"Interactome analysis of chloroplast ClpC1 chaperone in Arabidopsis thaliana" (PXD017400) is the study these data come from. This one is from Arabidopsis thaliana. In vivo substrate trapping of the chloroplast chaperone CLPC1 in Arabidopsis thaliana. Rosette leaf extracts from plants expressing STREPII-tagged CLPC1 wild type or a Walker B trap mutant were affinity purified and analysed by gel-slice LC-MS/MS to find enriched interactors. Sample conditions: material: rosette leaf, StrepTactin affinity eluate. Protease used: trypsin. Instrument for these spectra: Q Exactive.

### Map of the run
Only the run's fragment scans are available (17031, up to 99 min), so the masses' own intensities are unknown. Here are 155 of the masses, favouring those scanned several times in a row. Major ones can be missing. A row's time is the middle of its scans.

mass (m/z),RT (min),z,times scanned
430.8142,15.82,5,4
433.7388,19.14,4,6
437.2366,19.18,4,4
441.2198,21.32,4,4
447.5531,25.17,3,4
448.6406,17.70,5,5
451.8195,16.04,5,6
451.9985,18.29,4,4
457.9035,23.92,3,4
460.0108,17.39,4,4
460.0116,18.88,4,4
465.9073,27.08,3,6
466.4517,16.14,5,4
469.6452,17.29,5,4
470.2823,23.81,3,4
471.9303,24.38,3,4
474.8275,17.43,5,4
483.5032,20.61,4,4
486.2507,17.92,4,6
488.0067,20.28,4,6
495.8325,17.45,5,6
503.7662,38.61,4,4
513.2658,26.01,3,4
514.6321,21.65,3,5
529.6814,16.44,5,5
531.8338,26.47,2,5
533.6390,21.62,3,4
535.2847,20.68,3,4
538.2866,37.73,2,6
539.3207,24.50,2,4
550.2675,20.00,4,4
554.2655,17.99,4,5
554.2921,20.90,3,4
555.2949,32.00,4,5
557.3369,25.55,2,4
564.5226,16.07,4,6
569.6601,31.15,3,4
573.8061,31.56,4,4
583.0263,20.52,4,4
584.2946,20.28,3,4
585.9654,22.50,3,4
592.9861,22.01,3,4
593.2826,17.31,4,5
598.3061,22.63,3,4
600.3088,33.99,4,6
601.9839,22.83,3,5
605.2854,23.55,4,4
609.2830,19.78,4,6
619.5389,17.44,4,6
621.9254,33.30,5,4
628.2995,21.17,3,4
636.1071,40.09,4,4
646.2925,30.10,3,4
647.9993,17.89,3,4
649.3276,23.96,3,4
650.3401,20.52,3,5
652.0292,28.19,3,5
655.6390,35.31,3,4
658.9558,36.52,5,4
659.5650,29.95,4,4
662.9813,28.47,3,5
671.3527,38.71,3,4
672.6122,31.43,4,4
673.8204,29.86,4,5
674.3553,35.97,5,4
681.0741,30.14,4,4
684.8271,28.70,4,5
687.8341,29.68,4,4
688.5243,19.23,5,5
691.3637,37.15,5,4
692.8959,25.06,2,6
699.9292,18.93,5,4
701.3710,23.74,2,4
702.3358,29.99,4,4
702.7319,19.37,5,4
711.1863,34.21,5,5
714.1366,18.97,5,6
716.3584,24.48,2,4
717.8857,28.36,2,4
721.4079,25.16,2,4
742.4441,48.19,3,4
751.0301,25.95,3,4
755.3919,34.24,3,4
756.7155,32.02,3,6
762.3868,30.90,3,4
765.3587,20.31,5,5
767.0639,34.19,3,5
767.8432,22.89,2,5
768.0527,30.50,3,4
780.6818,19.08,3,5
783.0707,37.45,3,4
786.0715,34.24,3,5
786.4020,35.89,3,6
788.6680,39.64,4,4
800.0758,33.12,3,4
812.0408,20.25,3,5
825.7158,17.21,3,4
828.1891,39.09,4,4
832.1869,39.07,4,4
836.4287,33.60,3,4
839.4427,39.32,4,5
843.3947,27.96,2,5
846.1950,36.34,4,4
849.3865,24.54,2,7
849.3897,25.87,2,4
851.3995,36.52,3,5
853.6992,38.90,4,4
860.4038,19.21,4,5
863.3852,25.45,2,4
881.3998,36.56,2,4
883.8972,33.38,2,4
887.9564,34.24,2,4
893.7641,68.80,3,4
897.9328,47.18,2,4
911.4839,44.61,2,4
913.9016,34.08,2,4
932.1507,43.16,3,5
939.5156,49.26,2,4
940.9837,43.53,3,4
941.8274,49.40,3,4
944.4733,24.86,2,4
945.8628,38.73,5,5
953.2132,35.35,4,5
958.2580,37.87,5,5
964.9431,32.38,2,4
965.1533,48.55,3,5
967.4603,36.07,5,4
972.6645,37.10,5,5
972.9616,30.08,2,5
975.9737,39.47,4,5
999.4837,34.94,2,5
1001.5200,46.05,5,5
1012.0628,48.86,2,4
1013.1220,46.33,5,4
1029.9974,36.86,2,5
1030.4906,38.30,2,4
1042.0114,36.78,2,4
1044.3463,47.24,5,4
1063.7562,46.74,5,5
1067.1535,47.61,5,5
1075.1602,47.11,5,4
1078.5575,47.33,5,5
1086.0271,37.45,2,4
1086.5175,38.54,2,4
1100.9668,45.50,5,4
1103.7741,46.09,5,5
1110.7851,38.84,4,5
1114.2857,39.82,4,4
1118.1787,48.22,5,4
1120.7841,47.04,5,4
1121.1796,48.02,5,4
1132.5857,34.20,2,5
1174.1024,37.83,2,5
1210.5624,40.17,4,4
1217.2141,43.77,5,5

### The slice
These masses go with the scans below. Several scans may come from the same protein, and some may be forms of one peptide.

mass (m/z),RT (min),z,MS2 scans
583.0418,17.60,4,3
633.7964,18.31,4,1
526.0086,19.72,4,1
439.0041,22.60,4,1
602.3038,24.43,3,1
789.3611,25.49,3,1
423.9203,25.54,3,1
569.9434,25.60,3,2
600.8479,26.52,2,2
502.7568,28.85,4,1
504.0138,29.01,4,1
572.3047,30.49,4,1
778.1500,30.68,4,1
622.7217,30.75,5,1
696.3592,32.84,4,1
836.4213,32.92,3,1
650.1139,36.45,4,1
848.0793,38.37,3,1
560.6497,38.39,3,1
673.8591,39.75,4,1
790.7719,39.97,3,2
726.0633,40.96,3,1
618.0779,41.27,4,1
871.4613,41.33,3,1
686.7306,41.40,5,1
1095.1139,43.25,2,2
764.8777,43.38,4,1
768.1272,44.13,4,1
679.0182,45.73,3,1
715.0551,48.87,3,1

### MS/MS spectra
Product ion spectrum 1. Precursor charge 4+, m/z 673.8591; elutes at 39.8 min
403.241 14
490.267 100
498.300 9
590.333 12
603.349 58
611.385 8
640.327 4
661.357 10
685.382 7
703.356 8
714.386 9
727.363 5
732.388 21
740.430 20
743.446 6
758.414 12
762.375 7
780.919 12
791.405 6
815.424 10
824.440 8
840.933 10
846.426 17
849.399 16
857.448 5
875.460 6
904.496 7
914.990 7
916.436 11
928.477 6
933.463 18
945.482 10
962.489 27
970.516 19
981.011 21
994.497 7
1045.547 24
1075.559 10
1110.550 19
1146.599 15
Assigned peaks:
y(4)	490.27
y(5)	603.35
b(8)	962.49
b(19)(2+)	1045.55
y(6)	732.39
b(18)(2+)	981.01
y(8)	933.46
y(7)	846.43
b(7)	849.40
b(10)	1146.60
y(8)-17	916.44
b(15)-17(2+)	815.42
b(9)	1075.56
y(6)-18	714.39
b(17)-18(2+)	914.99
y(16)-17(2+)	857.45
Potential peptides:
1. SIEDEKFLLADKVASLSNELSVER (90%)
Protein: GrpE protein homolog (EMB1241, Q9XQC7)

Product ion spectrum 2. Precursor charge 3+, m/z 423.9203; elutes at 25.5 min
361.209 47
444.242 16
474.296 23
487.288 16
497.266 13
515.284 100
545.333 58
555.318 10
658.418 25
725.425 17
Assigned peaks:
b(5)	515.28
y(5)	545.33
y(3)	361.21
y(6)	658.42
y(4)	474.30
b(7)	725.43
a(5)	487.29
b(4)	444.24
Potential peptides:
1. KLSDAPLAIVDK (99%)
Protein: Ribose-phosphate pyrophosphokinase 5, chloroplastic (PRS5, O64888) (or a close relative)

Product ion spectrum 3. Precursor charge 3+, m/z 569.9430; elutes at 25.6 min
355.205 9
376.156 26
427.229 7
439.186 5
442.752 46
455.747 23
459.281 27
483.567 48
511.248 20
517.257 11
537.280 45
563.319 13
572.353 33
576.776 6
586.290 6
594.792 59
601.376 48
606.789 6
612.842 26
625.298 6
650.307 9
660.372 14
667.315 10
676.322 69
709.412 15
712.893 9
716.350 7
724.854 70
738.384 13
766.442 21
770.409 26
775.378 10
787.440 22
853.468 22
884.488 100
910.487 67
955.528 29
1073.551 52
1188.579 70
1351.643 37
Assigned peaks:
y(13)(2+)	724.85
y(11)	1188.58
y(12)(2+)	676.32
y(9)	910.49
y(11)(2+)	594.79
y(10)	1073.55
y(13)(3+)	483.57
y(10)(2+)	537.28
y(12)	1351.64
y(5)	572.35
y(9)(2+)	455.75
y(8)	853.47
y(7)	766.44
y(6)	709.41
y(14)(3+)	517.26
y(12)-18(2+)	667.32
y(14)(2+)	775.38
y(6)(2+)	355.21
Potential peptides:
1. SATPYDYGSGHLNLGR (99%)
Protein: Subtilisin-like protease SBT1.6 (SBT1.6, O49607)

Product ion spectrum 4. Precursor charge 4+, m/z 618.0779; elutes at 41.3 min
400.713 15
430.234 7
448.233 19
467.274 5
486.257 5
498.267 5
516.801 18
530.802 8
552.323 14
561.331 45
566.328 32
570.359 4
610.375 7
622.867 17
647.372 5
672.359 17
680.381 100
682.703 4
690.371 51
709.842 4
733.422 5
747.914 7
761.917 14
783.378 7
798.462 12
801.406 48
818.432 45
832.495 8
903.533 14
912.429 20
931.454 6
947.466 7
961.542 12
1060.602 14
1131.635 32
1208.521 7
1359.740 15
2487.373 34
Assigned peaks:
b(12)(2+)	680.38
y(6)	690.37
y(7)-17	801.41
y(5)	561.33
y(7)	818.43
b(10)(2+)	566.33
b(10)	1131.64
y(4)	448.23
b(11)(2+)	622.87
y(6)-18	672.36
b(12)	1359.74
y(7)-18(2+)	400.71
b(9)	1060.60
b(13)(2+)	761.92
b(8)	961.54
b(7)	798.46
b(9)(2+)	530.80
y(4)-18	430.23
y(8)	947.47
y(10)-17	1208.52
b(4)	486.26
Potential peptides:
1. DIKEKLAYVALDYEQELETAK (99%)
Protein: Actin-7 (ACT7, P53492)

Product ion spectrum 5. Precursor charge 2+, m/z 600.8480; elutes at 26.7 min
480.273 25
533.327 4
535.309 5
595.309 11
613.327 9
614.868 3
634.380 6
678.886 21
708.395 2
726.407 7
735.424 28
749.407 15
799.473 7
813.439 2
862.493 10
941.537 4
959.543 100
Assigned peaks:
y(9)	959.54
y(9)(2+)	480.27
y(7)	749.41
y(8)	862.49
y(6)	634.38
y(5)	533.33
y(9)-18	941.54
Potential peptides:
1. IQPLDTSVISK (99%)
Protein: hypothetical protein (At5g14970, A0A7G2F7N6)

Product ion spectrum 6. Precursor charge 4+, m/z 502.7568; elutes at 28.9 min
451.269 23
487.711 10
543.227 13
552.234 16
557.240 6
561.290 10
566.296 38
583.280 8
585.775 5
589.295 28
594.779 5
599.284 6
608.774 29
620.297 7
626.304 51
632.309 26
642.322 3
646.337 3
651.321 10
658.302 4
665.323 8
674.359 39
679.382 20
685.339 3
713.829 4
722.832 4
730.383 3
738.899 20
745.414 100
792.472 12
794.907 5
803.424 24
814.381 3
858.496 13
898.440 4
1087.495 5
Assigned peaks:
y(4)	566.30
b(10)(2+)	608.77
y(14)(3+)	589.30
y(15)(3+)	632.31
y(13)(2+)	803.42
y(3)	451.27
y(12)(2+)	738.90
y(5)	679.38
y(6)	792.47
b(11)(2+)	665.32
y(13)-17(2+)	794.91
y(10)(2+)	646.34
y(12)-17(2+)	730.38
Potential peptides:
1. IEC[Carbamidomethyl]EKGNRNDLLDYLR (99%)
Protein: hypothetical protein (At5g14970, A0A7G2F7N6)

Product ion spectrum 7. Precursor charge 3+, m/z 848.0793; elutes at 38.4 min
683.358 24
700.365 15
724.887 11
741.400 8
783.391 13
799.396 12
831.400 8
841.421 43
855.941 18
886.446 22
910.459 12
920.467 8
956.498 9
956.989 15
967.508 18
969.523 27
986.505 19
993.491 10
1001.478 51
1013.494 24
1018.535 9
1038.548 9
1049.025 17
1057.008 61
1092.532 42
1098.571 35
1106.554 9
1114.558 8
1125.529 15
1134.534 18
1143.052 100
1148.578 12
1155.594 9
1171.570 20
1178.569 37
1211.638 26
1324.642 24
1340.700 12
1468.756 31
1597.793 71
Assigned peaks:
y(20)(2+)	1143.05
y(13)	1597.79
y(18)(2+)	1057.01
y(7)	841.42
y(19)(2+)	1092.53
y(21)(2+)	1178.57
y(9)	1098.57
y(12)	1468.76
y(8)	969.52
y(10)	1211.64
y(5)	683.36
y(17)(2+)	1013.49
y(14)(2+)	855.94
y(20)-17(2+)	1134.53
y(11)	1340.70
y(13)(2+)	799.40
y(15)(2+)	920.47
Potential peptides:
1. WATASDAEIEQELEKGTPFTYR (99%)
Protein: Glutamate--tRNA ligase, chloroplastic/mitochondrial (OVA3, Q9FEA2)

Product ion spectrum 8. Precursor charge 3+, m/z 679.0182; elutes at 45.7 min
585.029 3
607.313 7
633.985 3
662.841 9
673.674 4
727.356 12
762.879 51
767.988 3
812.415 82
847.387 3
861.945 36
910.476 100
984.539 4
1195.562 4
Assigned peaks:
y(16)(2+)	910.48
y(14)(2+)	812.42
y(13)(2+)	762.88
y(15)(2+)	861.95
y(12)(2+)	727.36
y(11)(2+)	662.84
Potential peptides:
1. TNPVVAEIFSLMSRDEAR (90%)
Protein: Magnesium-protoporphyrin IX monomethyl ester [oxidative] cyclase, chloroplastic (CRD1, Q9M591)

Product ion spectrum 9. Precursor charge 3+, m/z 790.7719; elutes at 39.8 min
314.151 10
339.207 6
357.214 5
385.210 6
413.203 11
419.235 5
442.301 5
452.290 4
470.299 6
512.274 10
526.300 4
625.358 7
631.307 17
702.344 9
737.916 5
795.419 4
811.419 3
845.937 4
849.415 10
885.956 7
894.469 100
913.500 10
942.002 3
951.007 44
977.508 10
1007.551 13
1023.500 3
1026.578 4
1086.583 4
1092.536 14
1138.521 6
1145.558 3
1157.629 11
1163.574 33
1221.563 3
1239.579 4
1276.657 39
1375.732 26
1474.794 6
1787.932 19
Assigned peaks:
y(17)(2+)	894.47
y(18)(2+)	951.01
y(12)	1276.66
y(11)	1163.57
y(13)	1375.73
y(17)	1787.93
y(6)	631.31
y(10)	1092.54
y(19)(2+)	1007.55
PTDV internal	413.20
PTDVV internal	512.27
y(9)	977.51
y(8)	849.42
y(7)	702.34
PTDVVI internal	625.36
y(17)-17(2+)	885.96
y(14)	1474.79
b(4)-18	339.21
b(5)	470.30
b(4)	357.21
a(5)	442.30
y(16)(2+)	845.94
b(5)-18	452.29
y(15)(2+)	795.42
y(11)-18	1145.56
y(18)-18(2+)	942.00
Potential peptides:
1. GVSLLLPTDVVIADKFAPDANSK (99%)
Protein: Phosphoglycerate kinase 2, chloroplastic (At1g56190, P50318) (or a close relative)

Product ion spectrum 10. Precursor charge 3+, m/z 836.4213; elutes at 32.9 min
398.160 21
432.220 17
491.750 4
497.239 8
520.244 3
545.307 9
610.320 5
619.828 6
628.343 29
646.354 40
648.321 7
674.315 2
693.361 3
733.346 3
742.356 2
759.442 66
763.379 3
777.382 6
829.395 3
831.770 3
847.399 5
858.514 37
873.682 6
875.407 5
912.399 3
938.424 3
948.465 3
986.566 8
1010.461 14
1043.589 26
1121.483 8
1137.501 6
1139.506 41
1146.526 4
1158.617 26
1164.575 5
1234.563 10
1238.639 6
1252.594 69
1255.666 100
Assigned peaks:
y(12)	1255.67
b(11)	1252.59
y(7)	759.44
b(10)	1139.51
y(6)	646.35
y(8)	858.51
y(12)(2+)	628.34
y(11)	1158.62
y(10)	1043.59
y(4)	432.22
b(9)	1010.46
b(11)-18	1234.56
y(5)	545.31
b(10)-18	1121.48
PDGQV internal	497.24
y(9)	986.57
y(12)-17	1238.64
y(12)-17(2+)	619.83
PDGQVI internal	610.32
b(8)	847.40
b(7)	733.35
NYEL internal	520.24
Potential peptides:
1. [Formyl]-SSSSVEKNYELPDGQVITIGAER (30%)
2. S[Formyl]SSSVEKNYELPDGQVITIGAER (15%)
3. SS[Formyl]SSVEKNYELPDGQVITIGAER (15%)
4. SSS[Formyl]SVEKNYELPDGQVITIGAER (15%)
Protein: Actin-7 (ACT7, P53492), if the peptide is right

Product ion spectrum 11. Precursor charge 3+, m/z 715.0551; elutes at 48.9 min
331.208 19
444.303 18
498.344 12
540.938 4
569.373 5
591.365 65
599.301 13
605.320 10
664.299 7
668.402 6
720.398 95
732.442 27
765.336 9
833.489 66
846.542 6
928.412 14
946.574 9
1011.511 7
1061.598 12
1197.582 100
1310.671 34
Assigned peaks:
b(11)	1197.58
y(6)	720.40
y(7)	833.49
y(5)	591.37
b(12)	1310.67
y(3)	331.21
b(11)(2+)	599.30
y(9)	1061.60
b(6)	605.32
y(8)	946.57
b(9)	1011.51
Potential peptides:
1. LGVYTAKDYADILEFLVGR (90%)
Protein: Stearoyl-[acyl-carrier-protein] 9-desaturase 7, chloroplastic (FAB2, O22832)

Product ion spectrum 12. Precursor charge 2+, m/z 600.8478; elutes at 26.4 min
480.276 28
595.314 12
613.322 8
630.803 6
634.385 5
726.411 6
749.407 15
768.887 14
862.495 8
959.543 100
Same precursor as scan 5 and at about the same time. Recurring here: scan 5's y(6), y(7), y(8), y(9) and y(9)(2+).
Assigned peaks:
y(9)	959.54
y(9)(2+)	480.28
y(7)	749.41
y(8)	862.50
PLDTSV internal	613.32
y(6)	634.39
Potential peptides:
1. IQPLDTSVISK (90%)
Protein: hypothetical protein (At5g14970, A0A7G2F7N6)

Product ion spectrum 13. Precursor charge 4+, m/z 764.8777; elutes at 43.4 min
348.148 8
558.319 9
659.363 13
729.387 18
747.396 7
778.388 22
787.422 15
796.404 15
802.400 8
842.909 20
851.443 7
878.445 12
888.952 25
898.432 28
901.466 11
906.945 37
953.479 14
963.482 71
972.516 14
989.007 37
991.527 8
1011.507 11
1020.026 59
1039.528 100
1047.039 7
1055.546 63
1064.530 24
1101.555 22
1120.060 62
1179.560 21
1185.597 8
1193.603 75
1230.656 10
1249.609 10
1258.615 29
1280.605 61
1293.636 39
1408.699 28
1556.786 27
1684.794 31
Assigned peaks:
y(19)(2+)	1193.60
y(15)(2+)	963.48
y(17)(2+)	1055.55
y(18)(2+)	1120.06
y(10)	1280.61
y(16)(2+)	1020.03
y(21)(2+)	1293.64
y(14)(2+)	906.95
y(14)-17(2+)	898.43
y(11)	1408.70
b(15)(2+)	888.95
y(8)	1064.53
y(12)(2+)	778.39
y(9)	1179.56
y(13)(2+)	842.91
y(6)	787.42
y(5)	659.36
y(16)-17(2+)	1011.51
y(7)	901.47
y(20)-17(2+)	1249.61
y(4)	558.32
y(17)-17(2+)	1047.04
Potential peptides:
1. NLNEAEFEALLQEFKTDYNQTHFVR (99%)
Protein: Magnesium-protoporphyrin IX monomethyl ester [oxidative] cyclase, chloroplastic (CRD1, Q9M591)

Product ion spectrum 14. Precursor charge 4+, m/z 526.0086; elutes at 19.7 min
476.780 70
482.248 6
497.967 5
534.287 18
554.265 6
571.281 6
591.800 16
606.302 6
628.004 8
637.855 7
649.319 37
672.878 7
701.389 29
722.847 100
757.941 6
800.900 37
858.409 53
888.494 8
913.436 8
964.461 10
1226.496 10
Assigned peaks:
y(12)(2+)	722.85
y(8)(2+)	476.78
y(15)(2+)	858.41
y(14)(2+)	800.90
y(11)(2+)	649.32
y(9)(2+)	534.29
y(10)(2+)	591.80
y(5)-17	554.27
RNPN internal	482.25
Potential peptides:
1. ATNVDGVFDDDPKRNPNAR (90%)
Protein: Uridylate kinase PUMPKIN, chloroplastic (PUMPKIN, Q9LSA9)

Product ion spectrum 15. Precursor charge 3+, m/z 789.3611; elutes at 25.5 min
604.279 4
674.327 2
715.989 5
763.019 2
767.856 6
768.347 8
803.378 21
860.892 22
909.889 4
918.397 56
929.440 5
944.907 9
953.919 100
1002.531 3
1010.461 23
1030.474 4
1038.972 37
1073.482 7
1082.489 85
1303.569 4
Assigned peaks:
y(18)(2+)	953.92
y(21)(2+)	1082.49
y(17)(2+)	918.40
y(20)(2+)	1038.97
y(19)(2+)	1010.46
y(16)(2+)	860.89
y(15)(2+)	803.38
y(18)-18(2+)	944.91
y(21)-18(2+)	1073.48
y(14)(2+)	767.86
y(17)-17(2+)	909.89
y(9)	1002.53
Potential peptides:
1. TTSGLADDASNSEDRLEGAAEEK (90%)
Protein: Brefeldin A-inhibited guanine nucleotide-exchange protein 5 (BIG5, F4IXW2)

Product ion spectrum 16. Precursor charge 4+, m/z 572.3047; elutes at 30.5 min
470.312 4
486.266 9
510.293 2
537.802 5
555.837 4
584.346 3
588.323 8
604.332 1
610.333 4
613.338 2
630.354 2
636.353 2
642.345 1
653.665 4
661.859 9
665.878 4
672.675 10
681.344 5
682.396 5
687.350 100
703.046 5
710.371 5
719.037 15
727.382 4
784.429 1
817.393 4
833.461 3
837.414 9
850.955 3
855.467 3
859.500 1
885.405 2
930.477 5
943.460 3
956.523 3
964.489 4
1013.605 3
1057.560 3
Assigned peaks:
y(17)(3+)	687.35
y(14)(2+)	837.41
y(11)(2+)	661.86
y(10)(2+)	588.32
y(9)(2+)	537.80
y(12)(2+)	727.38
y(16)(3+)	653.67
b(8)	964.49
b(7)	833.46
y(9)-17	1057.56
y(8)-17	956.52
y(7)-17	855.47
y(6)-17	784.43
Potential peptides:
1. ILTERGYMFTTTAEREIVR (90%)
Protein: Actin-7 (ACT7, P53492) (or a close relative)

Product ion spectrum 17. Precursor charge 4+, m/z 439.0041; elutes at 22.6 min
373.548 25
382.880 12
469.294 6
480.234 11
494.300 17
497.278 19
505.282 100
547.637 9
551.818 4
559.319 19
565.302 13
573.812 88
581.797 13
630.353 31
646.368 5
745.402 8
Assigned peaks:
b(9)(2+)	505.28
b(10)(2+)	573.81
b(11)(2+)	630.35
y(4)	494.30
b(10)-17(2+)	565.30
b(10)(3+)	382.88
b(13)-18(2+)	745.40
Potential peptides:
1. LNRPSIRGDHLFTVK (60%)
Protein: hypothetical protein (AT9943_LOCUS5972, A0A7G2E8T0), if the peptide is right

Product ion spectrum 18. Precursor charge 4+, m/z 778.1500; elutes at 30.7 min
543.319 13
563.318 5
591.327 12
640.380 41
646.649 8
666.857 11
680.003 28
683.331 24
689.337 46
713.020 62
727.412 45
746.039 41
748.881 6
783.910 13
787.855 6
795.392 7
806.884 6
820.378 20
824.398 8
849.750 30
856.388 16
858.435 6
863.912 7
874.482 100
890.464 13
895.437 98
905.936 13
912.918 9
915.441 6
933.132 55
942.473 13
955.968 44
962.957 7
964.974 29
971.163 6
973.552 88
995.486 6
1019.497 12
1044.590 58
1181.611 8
Assigned peaks:
y(8)	874.48
y(24)(3+)	895.44
y(9)	973.55
b(20)(3+)	713.02
y(10)	1044.59
y(25)(3+)	933.13
b(19)(3+)	689.34
y(7)	727.41
b(18)-18(2+)	955.97
b(21)(3+)	746.04
y(6)	640.38
y(23)(3+)	849.75
b(18)(2+)	964.97
b(15)(2+)	783.91
b(17)-17(2+)	905.94
y(11)(2+)	591.33
b(13)(2+)	666.86
Potential peptides:
1. GAALLHQEGAREVYAC[Carbamidomethyl]TTHAVFSPPAISR (90%)
Protein: Ribose-phosphate pyrophosphokinase 5, chloroplastic (PRS5, O64888)

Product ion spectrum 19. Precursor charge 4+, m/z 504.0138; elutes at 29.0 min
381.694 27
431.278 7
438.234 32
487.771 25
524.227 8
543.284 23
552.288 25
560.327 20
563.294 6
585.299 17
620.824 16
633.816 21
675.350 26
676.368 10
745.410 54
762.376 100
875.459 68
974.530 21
Assigned peaks:
y(6)	762.38
y(7)	875.46
y(7)(2+)	438.23
y(6)(2+)	381.69
y(5)	675.35
y(8)(2+)	487.77
y(9)(2+)	552.29
y(4)-17	543.28
y(8)	974.53
y(10)(2+)	633.82
b(6)	676.37
y(3)	431.28
Potential peptides:
1. FKEISAAYEVLSDEQKR (99%)
Protein: hypothetical protein (AT9943_LOCUS5972, A0A7G2E8T0)

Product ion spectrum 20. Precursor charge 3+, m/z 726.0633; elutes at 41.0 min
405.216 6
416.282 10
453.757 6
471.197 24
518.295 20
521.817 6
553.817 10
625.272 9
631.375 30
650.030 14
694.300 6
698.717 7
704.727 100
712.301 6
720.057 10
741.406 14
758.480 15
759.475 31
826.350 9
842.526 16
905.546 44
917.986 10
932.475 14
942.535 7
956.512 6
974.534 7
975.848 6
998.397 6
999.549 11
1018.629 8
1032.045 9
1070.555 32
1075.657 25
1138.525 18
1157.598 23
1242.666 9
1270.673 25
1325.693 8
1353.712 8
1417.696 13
Assigned peaks:
p-64(3+)	704.73
b(10)	1070.56
y(6)	759.48
y(5)	631.38
b(12)	1270.67
b(11)	1157.60
y(4)	518.30
b(13)	1417.70
p-18(3+)	720.06
y(16)(2+)	917.99
y(9)(2+)	553.82
y(18)(2+)	1032.05
a(12)	1242.67
b(13)-64	1353.71
y(17)(2+)	974.53
y(17)-64(2+)	942.54
y(7)(2+)	453.76
y(9)-64(2+)	521.82
y(3)	405.22
Potential peptides:
1. LDLAGRDLTDSLM[Oxidation]KILTER (99%)
Protein: Actin-7 (ACT7, P53492)

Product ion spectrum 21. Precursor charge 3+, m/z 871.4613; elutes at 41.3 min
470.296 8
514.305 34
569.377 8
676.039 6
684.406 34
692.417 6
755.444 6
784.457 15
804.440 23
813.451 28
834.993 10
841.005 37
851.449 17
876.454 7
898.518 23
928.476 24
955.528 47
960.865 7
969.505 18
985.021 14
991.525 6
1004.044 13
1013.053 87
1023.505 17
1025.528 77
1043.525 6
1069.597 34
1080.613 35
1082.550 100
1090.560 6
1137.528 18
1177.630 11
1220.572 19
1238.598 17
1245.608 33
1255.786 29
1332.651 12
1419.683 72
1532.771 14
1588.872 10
Assigned peaks:
y(10)	1082.55
y(9)	1025.53
y(13)	1419.68
b(9)	1080.61
y(4)	514.31
y(6)	684.41
y(11)	1245.61
y(7)	813.45
y(8)	928.48
y(14)	1532.77
y(12)	1332.65
b(5)	569.38
b(4)	470.30
b(6)	755.44
Potential peptides:
1. VKELVWDPIISSYGPDEGLPELR (99%)
Protein: Aromatic aminotransferase ISS1 (ISS1, Q9C969)

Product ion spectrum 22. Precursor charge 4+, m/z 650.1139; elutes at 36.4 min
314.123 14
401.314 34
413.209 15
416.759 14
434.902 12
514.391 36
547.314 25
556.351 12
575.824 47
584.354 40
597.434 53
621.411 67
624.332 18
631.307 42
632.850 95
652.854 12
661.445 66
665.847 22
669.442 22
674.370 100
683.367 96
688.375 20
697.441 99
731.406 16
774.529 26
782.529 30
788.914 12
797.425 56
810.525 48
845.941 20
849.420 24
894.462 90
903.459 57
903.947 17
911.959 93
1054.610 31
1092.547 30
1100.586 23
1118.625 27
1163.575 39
Compared with scan 9, this peptide measures about 227.13 Da heavier. Shared peaks include scan 9's y(6), y(8), y(10), y(11), y(16)(2+) and y(17)(2+). Shifted by that mass: scan 9's b(4) to 584.35 (b(6) here), b(5) to 697.44 (b(7) here).
Assigned peaks:
b(7)	697.44
y(17)(2+)	894.46
b(8)	810.53
y(6)	631.31
b(6)	584.35
y(11)	1163.58
y(10)	1092.55
a(8)	782.53
y(8)	849.42
a(7)	669.44
y(13)(2+)	688.38
y(16)(2+)	845.94
Potential peptides:
1. ARGVSLLLPTDVVIADKFAPDANSK (90%)
Protein: Phosphoglycerate kinase 2, chloroplastic (At1g56190, P50318)

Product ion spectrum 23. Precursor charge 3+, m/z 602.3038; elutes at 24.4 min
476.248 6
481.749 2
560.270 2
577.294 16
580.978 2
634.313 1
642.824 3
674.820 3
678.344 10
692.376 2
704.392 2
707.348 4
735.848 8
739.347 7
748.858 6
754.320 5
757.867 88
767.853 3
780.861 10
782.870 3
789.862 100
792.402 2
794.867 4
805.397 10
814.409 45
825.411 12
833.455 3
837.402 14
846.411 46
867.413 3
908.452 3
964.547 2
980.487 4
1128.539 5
Assigned peaks:
y(13)(2+)	789.86
y(13)-64(2+)	757.87
y(14)(2+)	846.41
y(14)-64(2+)	814.41
y(5)	577.29
y(14)-18(2+)	837.40
y(7)	825.41
y(6)	678.34
y(13)-18(2+)	780.86
y(12)(2+)	739.35
y(4)	476.25
y(10)-64	1128.54
b(8)	980.49
b(12)-17(2+)	707.35
y(11)(2+)	674.82
y(11)-64(2+)	642.82
b(7)	833.46
y(8)-64	908.45
b(8)-18(2+)	481.75
y(5)-17	560.27
Potential peptides:
1. ILTERGYM[Oxidation]FTTTAER (99%)
Protein: Actin-7 (ACT7, P53492) (or a close relative)

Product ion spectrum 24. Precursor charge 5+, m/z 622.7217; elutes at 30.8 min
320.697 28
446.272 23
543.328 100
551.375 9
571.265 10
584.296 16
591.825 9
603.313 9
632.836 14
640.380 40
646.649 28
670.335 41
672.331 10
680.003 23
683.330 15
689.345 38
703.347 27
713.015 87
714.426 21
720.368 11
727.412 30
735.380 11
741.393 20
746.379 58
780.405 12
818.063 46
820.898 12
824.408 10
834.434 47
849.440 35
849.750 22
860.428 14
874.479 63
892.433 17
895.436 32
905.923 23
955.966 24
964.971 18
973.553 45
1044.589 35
The same neutral mass as scan 18, at another charge and at about the same time. Recurring here: scan 18's b(20)(3+), y(6), y(7), y(8), y(9), y(10), y(23)(3+) and y(24)(3+).
Assigned peaks:
y(5)	543.33
b(20)(3+)	713.02
y(8)	874.48
y(9)	973.55
y(6)	640.38
b(19)(3+)	689.35
y(10)	1044.59
y(24)(3+)	895.44
y(7)	727.41
y(6)(2+)	320.70
b(18)-18(2+)	955.97
b(17)-17(2+)	905.92
y(4)	446.27
y(23)(3+)	849.75
b(18)(2+)	964.97
y(12)-18(2+)	632.84
b(9)-17	860.43
Potential peptides:
1. GAALLHQEGAREVYAC[Carbamidomethyl]TTHAVFSPPAISR (90%)
Protein: Ribose-phosphate pyrophosphokinase 5, chloroplastic (PRS5, O64888)

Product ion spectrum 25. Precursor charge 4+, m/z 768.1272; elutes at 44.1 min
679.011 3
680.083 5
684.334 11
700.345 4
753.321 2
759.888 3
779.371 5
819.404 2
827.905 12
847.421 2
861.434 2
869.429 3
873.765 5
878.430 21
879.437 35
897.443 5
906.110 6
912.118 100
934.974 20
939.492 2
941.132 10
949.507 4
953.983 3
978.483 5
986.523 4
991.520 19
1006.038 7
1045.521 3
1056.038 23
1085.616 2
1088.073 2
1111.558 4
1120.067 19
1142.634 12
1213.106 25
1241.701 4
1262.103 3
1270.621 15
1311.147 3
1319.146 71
Assigned peaks:
y(22)(3+)	912.12
y(21)(2+)	1319.15
y(19)(2+)	1213.11
y(17)(2+)	1056.04
y(14)(2+)	878.43
y(15)(2+)	934.97
y(18)(2+)	1120.07
y(16)(2+)	991.52
y(20)(2+)	1270.62
y(13)(2+)	827.91
y(23)(3+)	941.13
y(5)	700.35
y(18)-17(2+)	1111.56
y(20)-17(2+)	1262.10
y(14)-18(2+)	869.43
PPDWQE internal	753.32
y(20)(3+)	847.42
Potential peptides:
1. FTSPPDWQEILTHFRGSELQNYFTR (99%)
Protein: ABC transporter E family member 2 (ABCE2, Q8LPJ4)

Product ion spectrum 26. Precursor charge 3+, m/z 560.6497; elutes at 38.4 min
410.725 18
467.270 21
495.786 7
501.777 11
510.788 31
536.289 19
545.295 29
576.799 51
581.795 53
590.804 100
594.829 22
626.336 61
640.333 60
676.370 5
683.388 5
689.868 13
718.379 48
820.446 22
Assigned peaks:
b(10)(2+)	590.80
b(11)(2+)	640.33
b(10)-18(2+)	581.80
b(13)(2+)	718.38
b(9)(2+)	510.79
b(7)	820.45
b(8)(2+)	467.27
b(7)(2+)	410.73
b(12)(2+)	689.87
b(9)-18(2+)	501.78
b(6)	683.39
Potential peptides:
1. GLENRLHLSC[Carbamidomethyl]VVGLL (99%)
Protein: hypothetical protein (At5g14970, A0A7G2F7N6)

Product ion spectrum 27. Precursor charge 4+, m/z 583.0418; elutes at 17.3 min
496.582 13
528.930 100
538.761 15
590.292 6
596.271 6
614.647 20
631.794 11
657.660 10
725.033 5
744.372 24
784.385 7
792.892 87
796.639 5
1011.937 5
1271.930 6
Assigned peaks:
y(16)(3+)	528.93
y(16)(2+)	792.89
y(15)(2+)	744.37
y(19)(3+)	614.65
y(11)(2+)	538.76
y(15)(3+)	496.58
y(13)(2+)	631.79
y(20)(3+)	657.66
y(16)-17(2+)	784.39
y(6)	590.29
y(12)(2+)	596.27
Potential peptides:
1. GTSLESGIPPKADGSEGRPSSSGR (90%)
Protein: Brefeldin A-inhibited guanine nucleotide-exchange protein 5 (BIG5, F4IXW2)

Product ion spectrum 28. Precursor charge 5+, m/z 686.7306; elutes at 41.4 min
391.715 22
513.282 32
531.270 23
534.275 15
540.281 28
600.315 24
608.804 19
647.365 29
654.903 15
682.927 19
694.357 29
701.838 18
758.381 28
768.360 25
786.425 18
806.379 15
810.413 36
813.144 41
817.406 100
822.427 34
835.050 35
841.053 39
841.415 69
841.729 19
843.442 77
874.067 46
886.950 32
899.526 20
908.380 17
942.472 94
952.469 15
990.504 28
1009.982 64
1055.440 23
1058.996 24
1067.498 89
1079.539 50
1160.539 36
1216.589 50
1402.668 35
Assigned peaks:
y(7)	942.47
y(16)(2+)	1067.50
y(15)(2+)	1009.98
y(9)	1216.59
y(8)	1079.54
y(20)(3+)	874.07
y(19)(3+)	841.05
b(7)	810.41
y(17)(2+)	1160.54
y(10)	1402.67
y(12)(2+)	822.43
y(13)(2+)	886.95
y(4)-18	513.28
y(5)	694.36
y(11)(2+)	758.38
y(9)(2+)	608.80
y(10)(2+)	701.84
y(14)(2+)	952.47
Potential peptides:
1. YPIEHGIVSNWDDMEKIWHHTFYNELR (99%)
Protein: Actin-7 (ACT7, P53492) (or a close relative)

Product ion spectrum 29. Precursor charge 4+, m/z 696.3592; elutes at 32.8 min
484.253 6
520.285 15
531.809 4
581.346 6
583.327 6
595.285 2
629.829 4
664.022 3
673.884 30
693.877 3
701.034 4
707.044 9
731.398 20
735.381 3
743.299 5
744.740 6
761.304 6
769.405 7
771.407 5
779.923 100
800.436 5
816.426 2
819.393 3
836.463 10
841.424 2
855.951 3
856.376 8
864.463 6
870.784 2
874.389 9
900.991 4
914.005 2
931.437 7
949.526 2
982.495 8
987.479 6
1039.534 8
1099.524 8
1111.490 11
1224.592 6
Assigned peaks:
y(14)(2+)	779.92
y(12)(2+)	673.88
y(13)(2+)	731.40
y(14)(3+)	520.29
b(10)	1111.49
y(15)(2+)	836.46
y(18)(2+)	1039.53
b(11)	1224.59
y(10)(2+)	581.35
y(14)-17(2+)	771.41
y(16)(2+)	900.99
y(9)(2+)	531.81
y(6)	735.38
b(8)	819.39
y(8)	949.53
Potential peptides:
1. SSSSVEKNYELPDGQVITIGAERFR (90%)
Protein: Actin-7 (ACT7, P53492)

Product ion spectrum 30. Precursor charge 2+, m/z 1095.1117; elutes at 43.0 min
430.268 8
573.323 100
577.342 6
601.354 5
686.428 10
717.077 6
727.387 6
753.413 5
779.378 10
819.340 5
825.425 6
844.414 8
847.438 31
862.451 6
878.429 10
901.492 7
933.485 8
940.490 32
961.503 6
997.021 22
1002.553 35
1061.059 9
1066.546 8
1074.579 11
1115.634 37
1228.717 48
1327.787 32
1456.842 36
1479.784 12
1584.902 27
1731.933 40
Assigned peaks:
y(5)	573.32
y(11)	1228.72
y(15)	1731.93
y(10)	1115.63
y(13)	1456.84
y(9)	1002.55
y(12)	1327.79
y(14)	1584.90
b(10)	1074.58
b(8)-18	844.41
y(8)	901.49
b(9)	961.50
Potential peptides:
1. LSSGLFQEVIITNTIPLSEK (90%)
Protein: Ribose-phosphate pyrophosphokinase 5, chloroplastic (PRS5, O64888)

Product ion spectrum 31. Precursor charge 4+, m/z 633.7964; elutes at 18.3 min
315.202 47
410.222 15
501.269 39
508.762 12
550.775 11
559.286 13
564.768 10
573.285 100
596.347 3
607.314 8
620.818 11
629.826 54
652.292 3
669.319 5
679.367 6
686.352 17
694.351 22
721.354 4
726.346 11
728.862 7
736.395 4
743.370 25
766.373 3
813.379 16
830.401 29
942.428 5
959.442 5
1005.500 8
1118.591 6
Assigned peaks: none
Potential peptides: none found

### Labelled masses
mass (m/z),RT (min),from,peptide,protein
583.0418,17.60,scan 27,GTSLESGIPPKADGSEGRPSSSGR,BIG5
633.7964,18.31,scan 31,unlabelled,-
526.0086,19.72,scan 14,ATNVDGVFDDDPKRNPNAR,PUMPKIN
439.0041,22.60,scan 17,LNRPSIRGDHLFTVK (uncertain),"hypothetical protein (A0A7G2E8T0), if the peptide is right"
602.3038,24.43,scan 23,ILTERGYM[Oxidation]FTTTAER,ACT7 (or a close relative)
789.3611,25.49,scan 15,TTSGLADDASNSEDRLEGAAEEK,BIG5
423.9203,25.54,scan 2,KLSDAPLAIVDK,PRS5 (or a close relative)
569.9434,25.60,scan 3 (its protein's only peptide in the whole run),SATPYDYGSGHLNLGR,SBT1.6 (rests on one peptide)
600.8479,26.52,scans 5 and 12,IQPLDTSVISK,hypothetical protein (A0A7G2F7N6)
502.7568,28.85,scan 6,IEC[Carbamidomethyl]EKGNRNDLLDYLR,hypothetical protein (A0A7G2F7N6)
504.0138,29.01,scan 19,FKEISAAYEVLSDEQKR,hypothetical protein (A0A7G2E8T0)
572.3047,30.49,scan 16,ILTERGYMFTTTAEREIVR,ACT7 (or a close relative)
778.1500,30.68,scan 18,GAALLHQEGAREVYAC[Carbamidomethyl]TTHAVFSPPAISR,PRS5
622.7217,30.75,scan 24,GAALLHQEGAREVYAC[Carbamidomethyl]TTHAVFSPPAISR,PRS5
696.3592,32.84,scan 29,SSSSVEKNYELPDGQVITIGAERFR,ACT7
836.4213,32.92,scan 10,[Formyl]-SSSSVEKNYELPDGQVITIGAER (only a guess),"ACT7, if the peptide is right"
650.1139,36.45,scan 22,ARGVSLLLPTDVVIADKFAPDANSK,At1g56190
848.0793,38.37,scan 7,WATASDAEIEQELEKGTPFTYR,OVA3
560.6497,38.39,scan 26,GLENRLHLSC[Carbamidomethyl]VVGLL,hypothetical protein (A0A7G2F7N6)
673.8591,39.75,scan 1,SIEDEKFLLADKVASLSNELSVER,GrpE protein homolog (Q9XQC7)
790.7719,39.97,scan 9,GVSLLLPTDVVIADKFAPDANSK,At1g56190 (or a close relative)
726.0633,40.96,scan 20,LDLAGRDLTDSLM[Oxidation]KILTER,ACT7
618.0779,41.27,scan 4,DIKEKLAYVALDYEQELETAK,ACT7
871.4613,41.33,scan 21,VKELVWDPIISSYGPDEGLPELR,ISS1
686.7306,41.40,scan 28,YPIEHGIVSNWDDMEKIWHHTFYNELR,ACT7 (or a close relative)
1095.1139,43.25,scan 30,LSSGLFQEVIITNTIPLSEK,PRS5
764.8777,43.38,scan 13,NLNEAEFEALLQEFKTDYNQTHFVR,CRD1
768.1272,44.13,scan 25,FTSPPDWQEILTHFRGSELQNYFTR,ABCE2
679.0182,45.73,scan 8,TNPVVAEIFSLMSRDEAR,CRD1
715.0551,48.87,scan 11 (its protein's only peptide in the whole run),LGVYTAKDYADILEFLVGR,FAB2 (rests on one peptide)

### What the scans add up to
- Scans 2, 18, 24 and 30: 3 peptides of Ribose-phosphate pyrophosphokinase 5, chloroplastic (PRS5, O64888). These scans cover residues 258-269 and 307-355 of its 394 residues. 1 of the peptides could also come from a close relative.
- Scans 4, 16, 20, 23, 28 and 29: 6 peptides of Actin-7 (ACT7, P53492). These scans cover residues 71-97 and 180-258 of its 377 residues. 3 of the peptides could also come from a close relative. Scan 10 may belong here too.
- Scans 5, 6, 12 and 26: 3 peptides of hypothetical protein (At5g14970, A0A7G2F7N6). These scans cover residues 87-97, 242-257 and 341-355 of its 355 residues.
- Scans 8 and 13: 2 peptides of Magnesium-protoporphyrin IX monomethyl ester [oxidative] cyclase, chloroplastic (CRD1, Q9M591). These scans cover residues 89-113 and 160-177 of its 409 residues.
- Scans 9 and 22: 2 peptides of Phosphoglycerate kinase 2, chloroplastic (At1g56190, P50318). These scans cover residues 332-356 of its 478 residues. 1 of the peptides could also come from a close relative.
- Scans 15 and 27: 2 peptides of Brefeldin A-inhibited guanine nucleotide-exchange protein 5 (BIG5, F4IXW2). These scans cover residues 1446-1469 and 1624-1646 of its 1739 residues.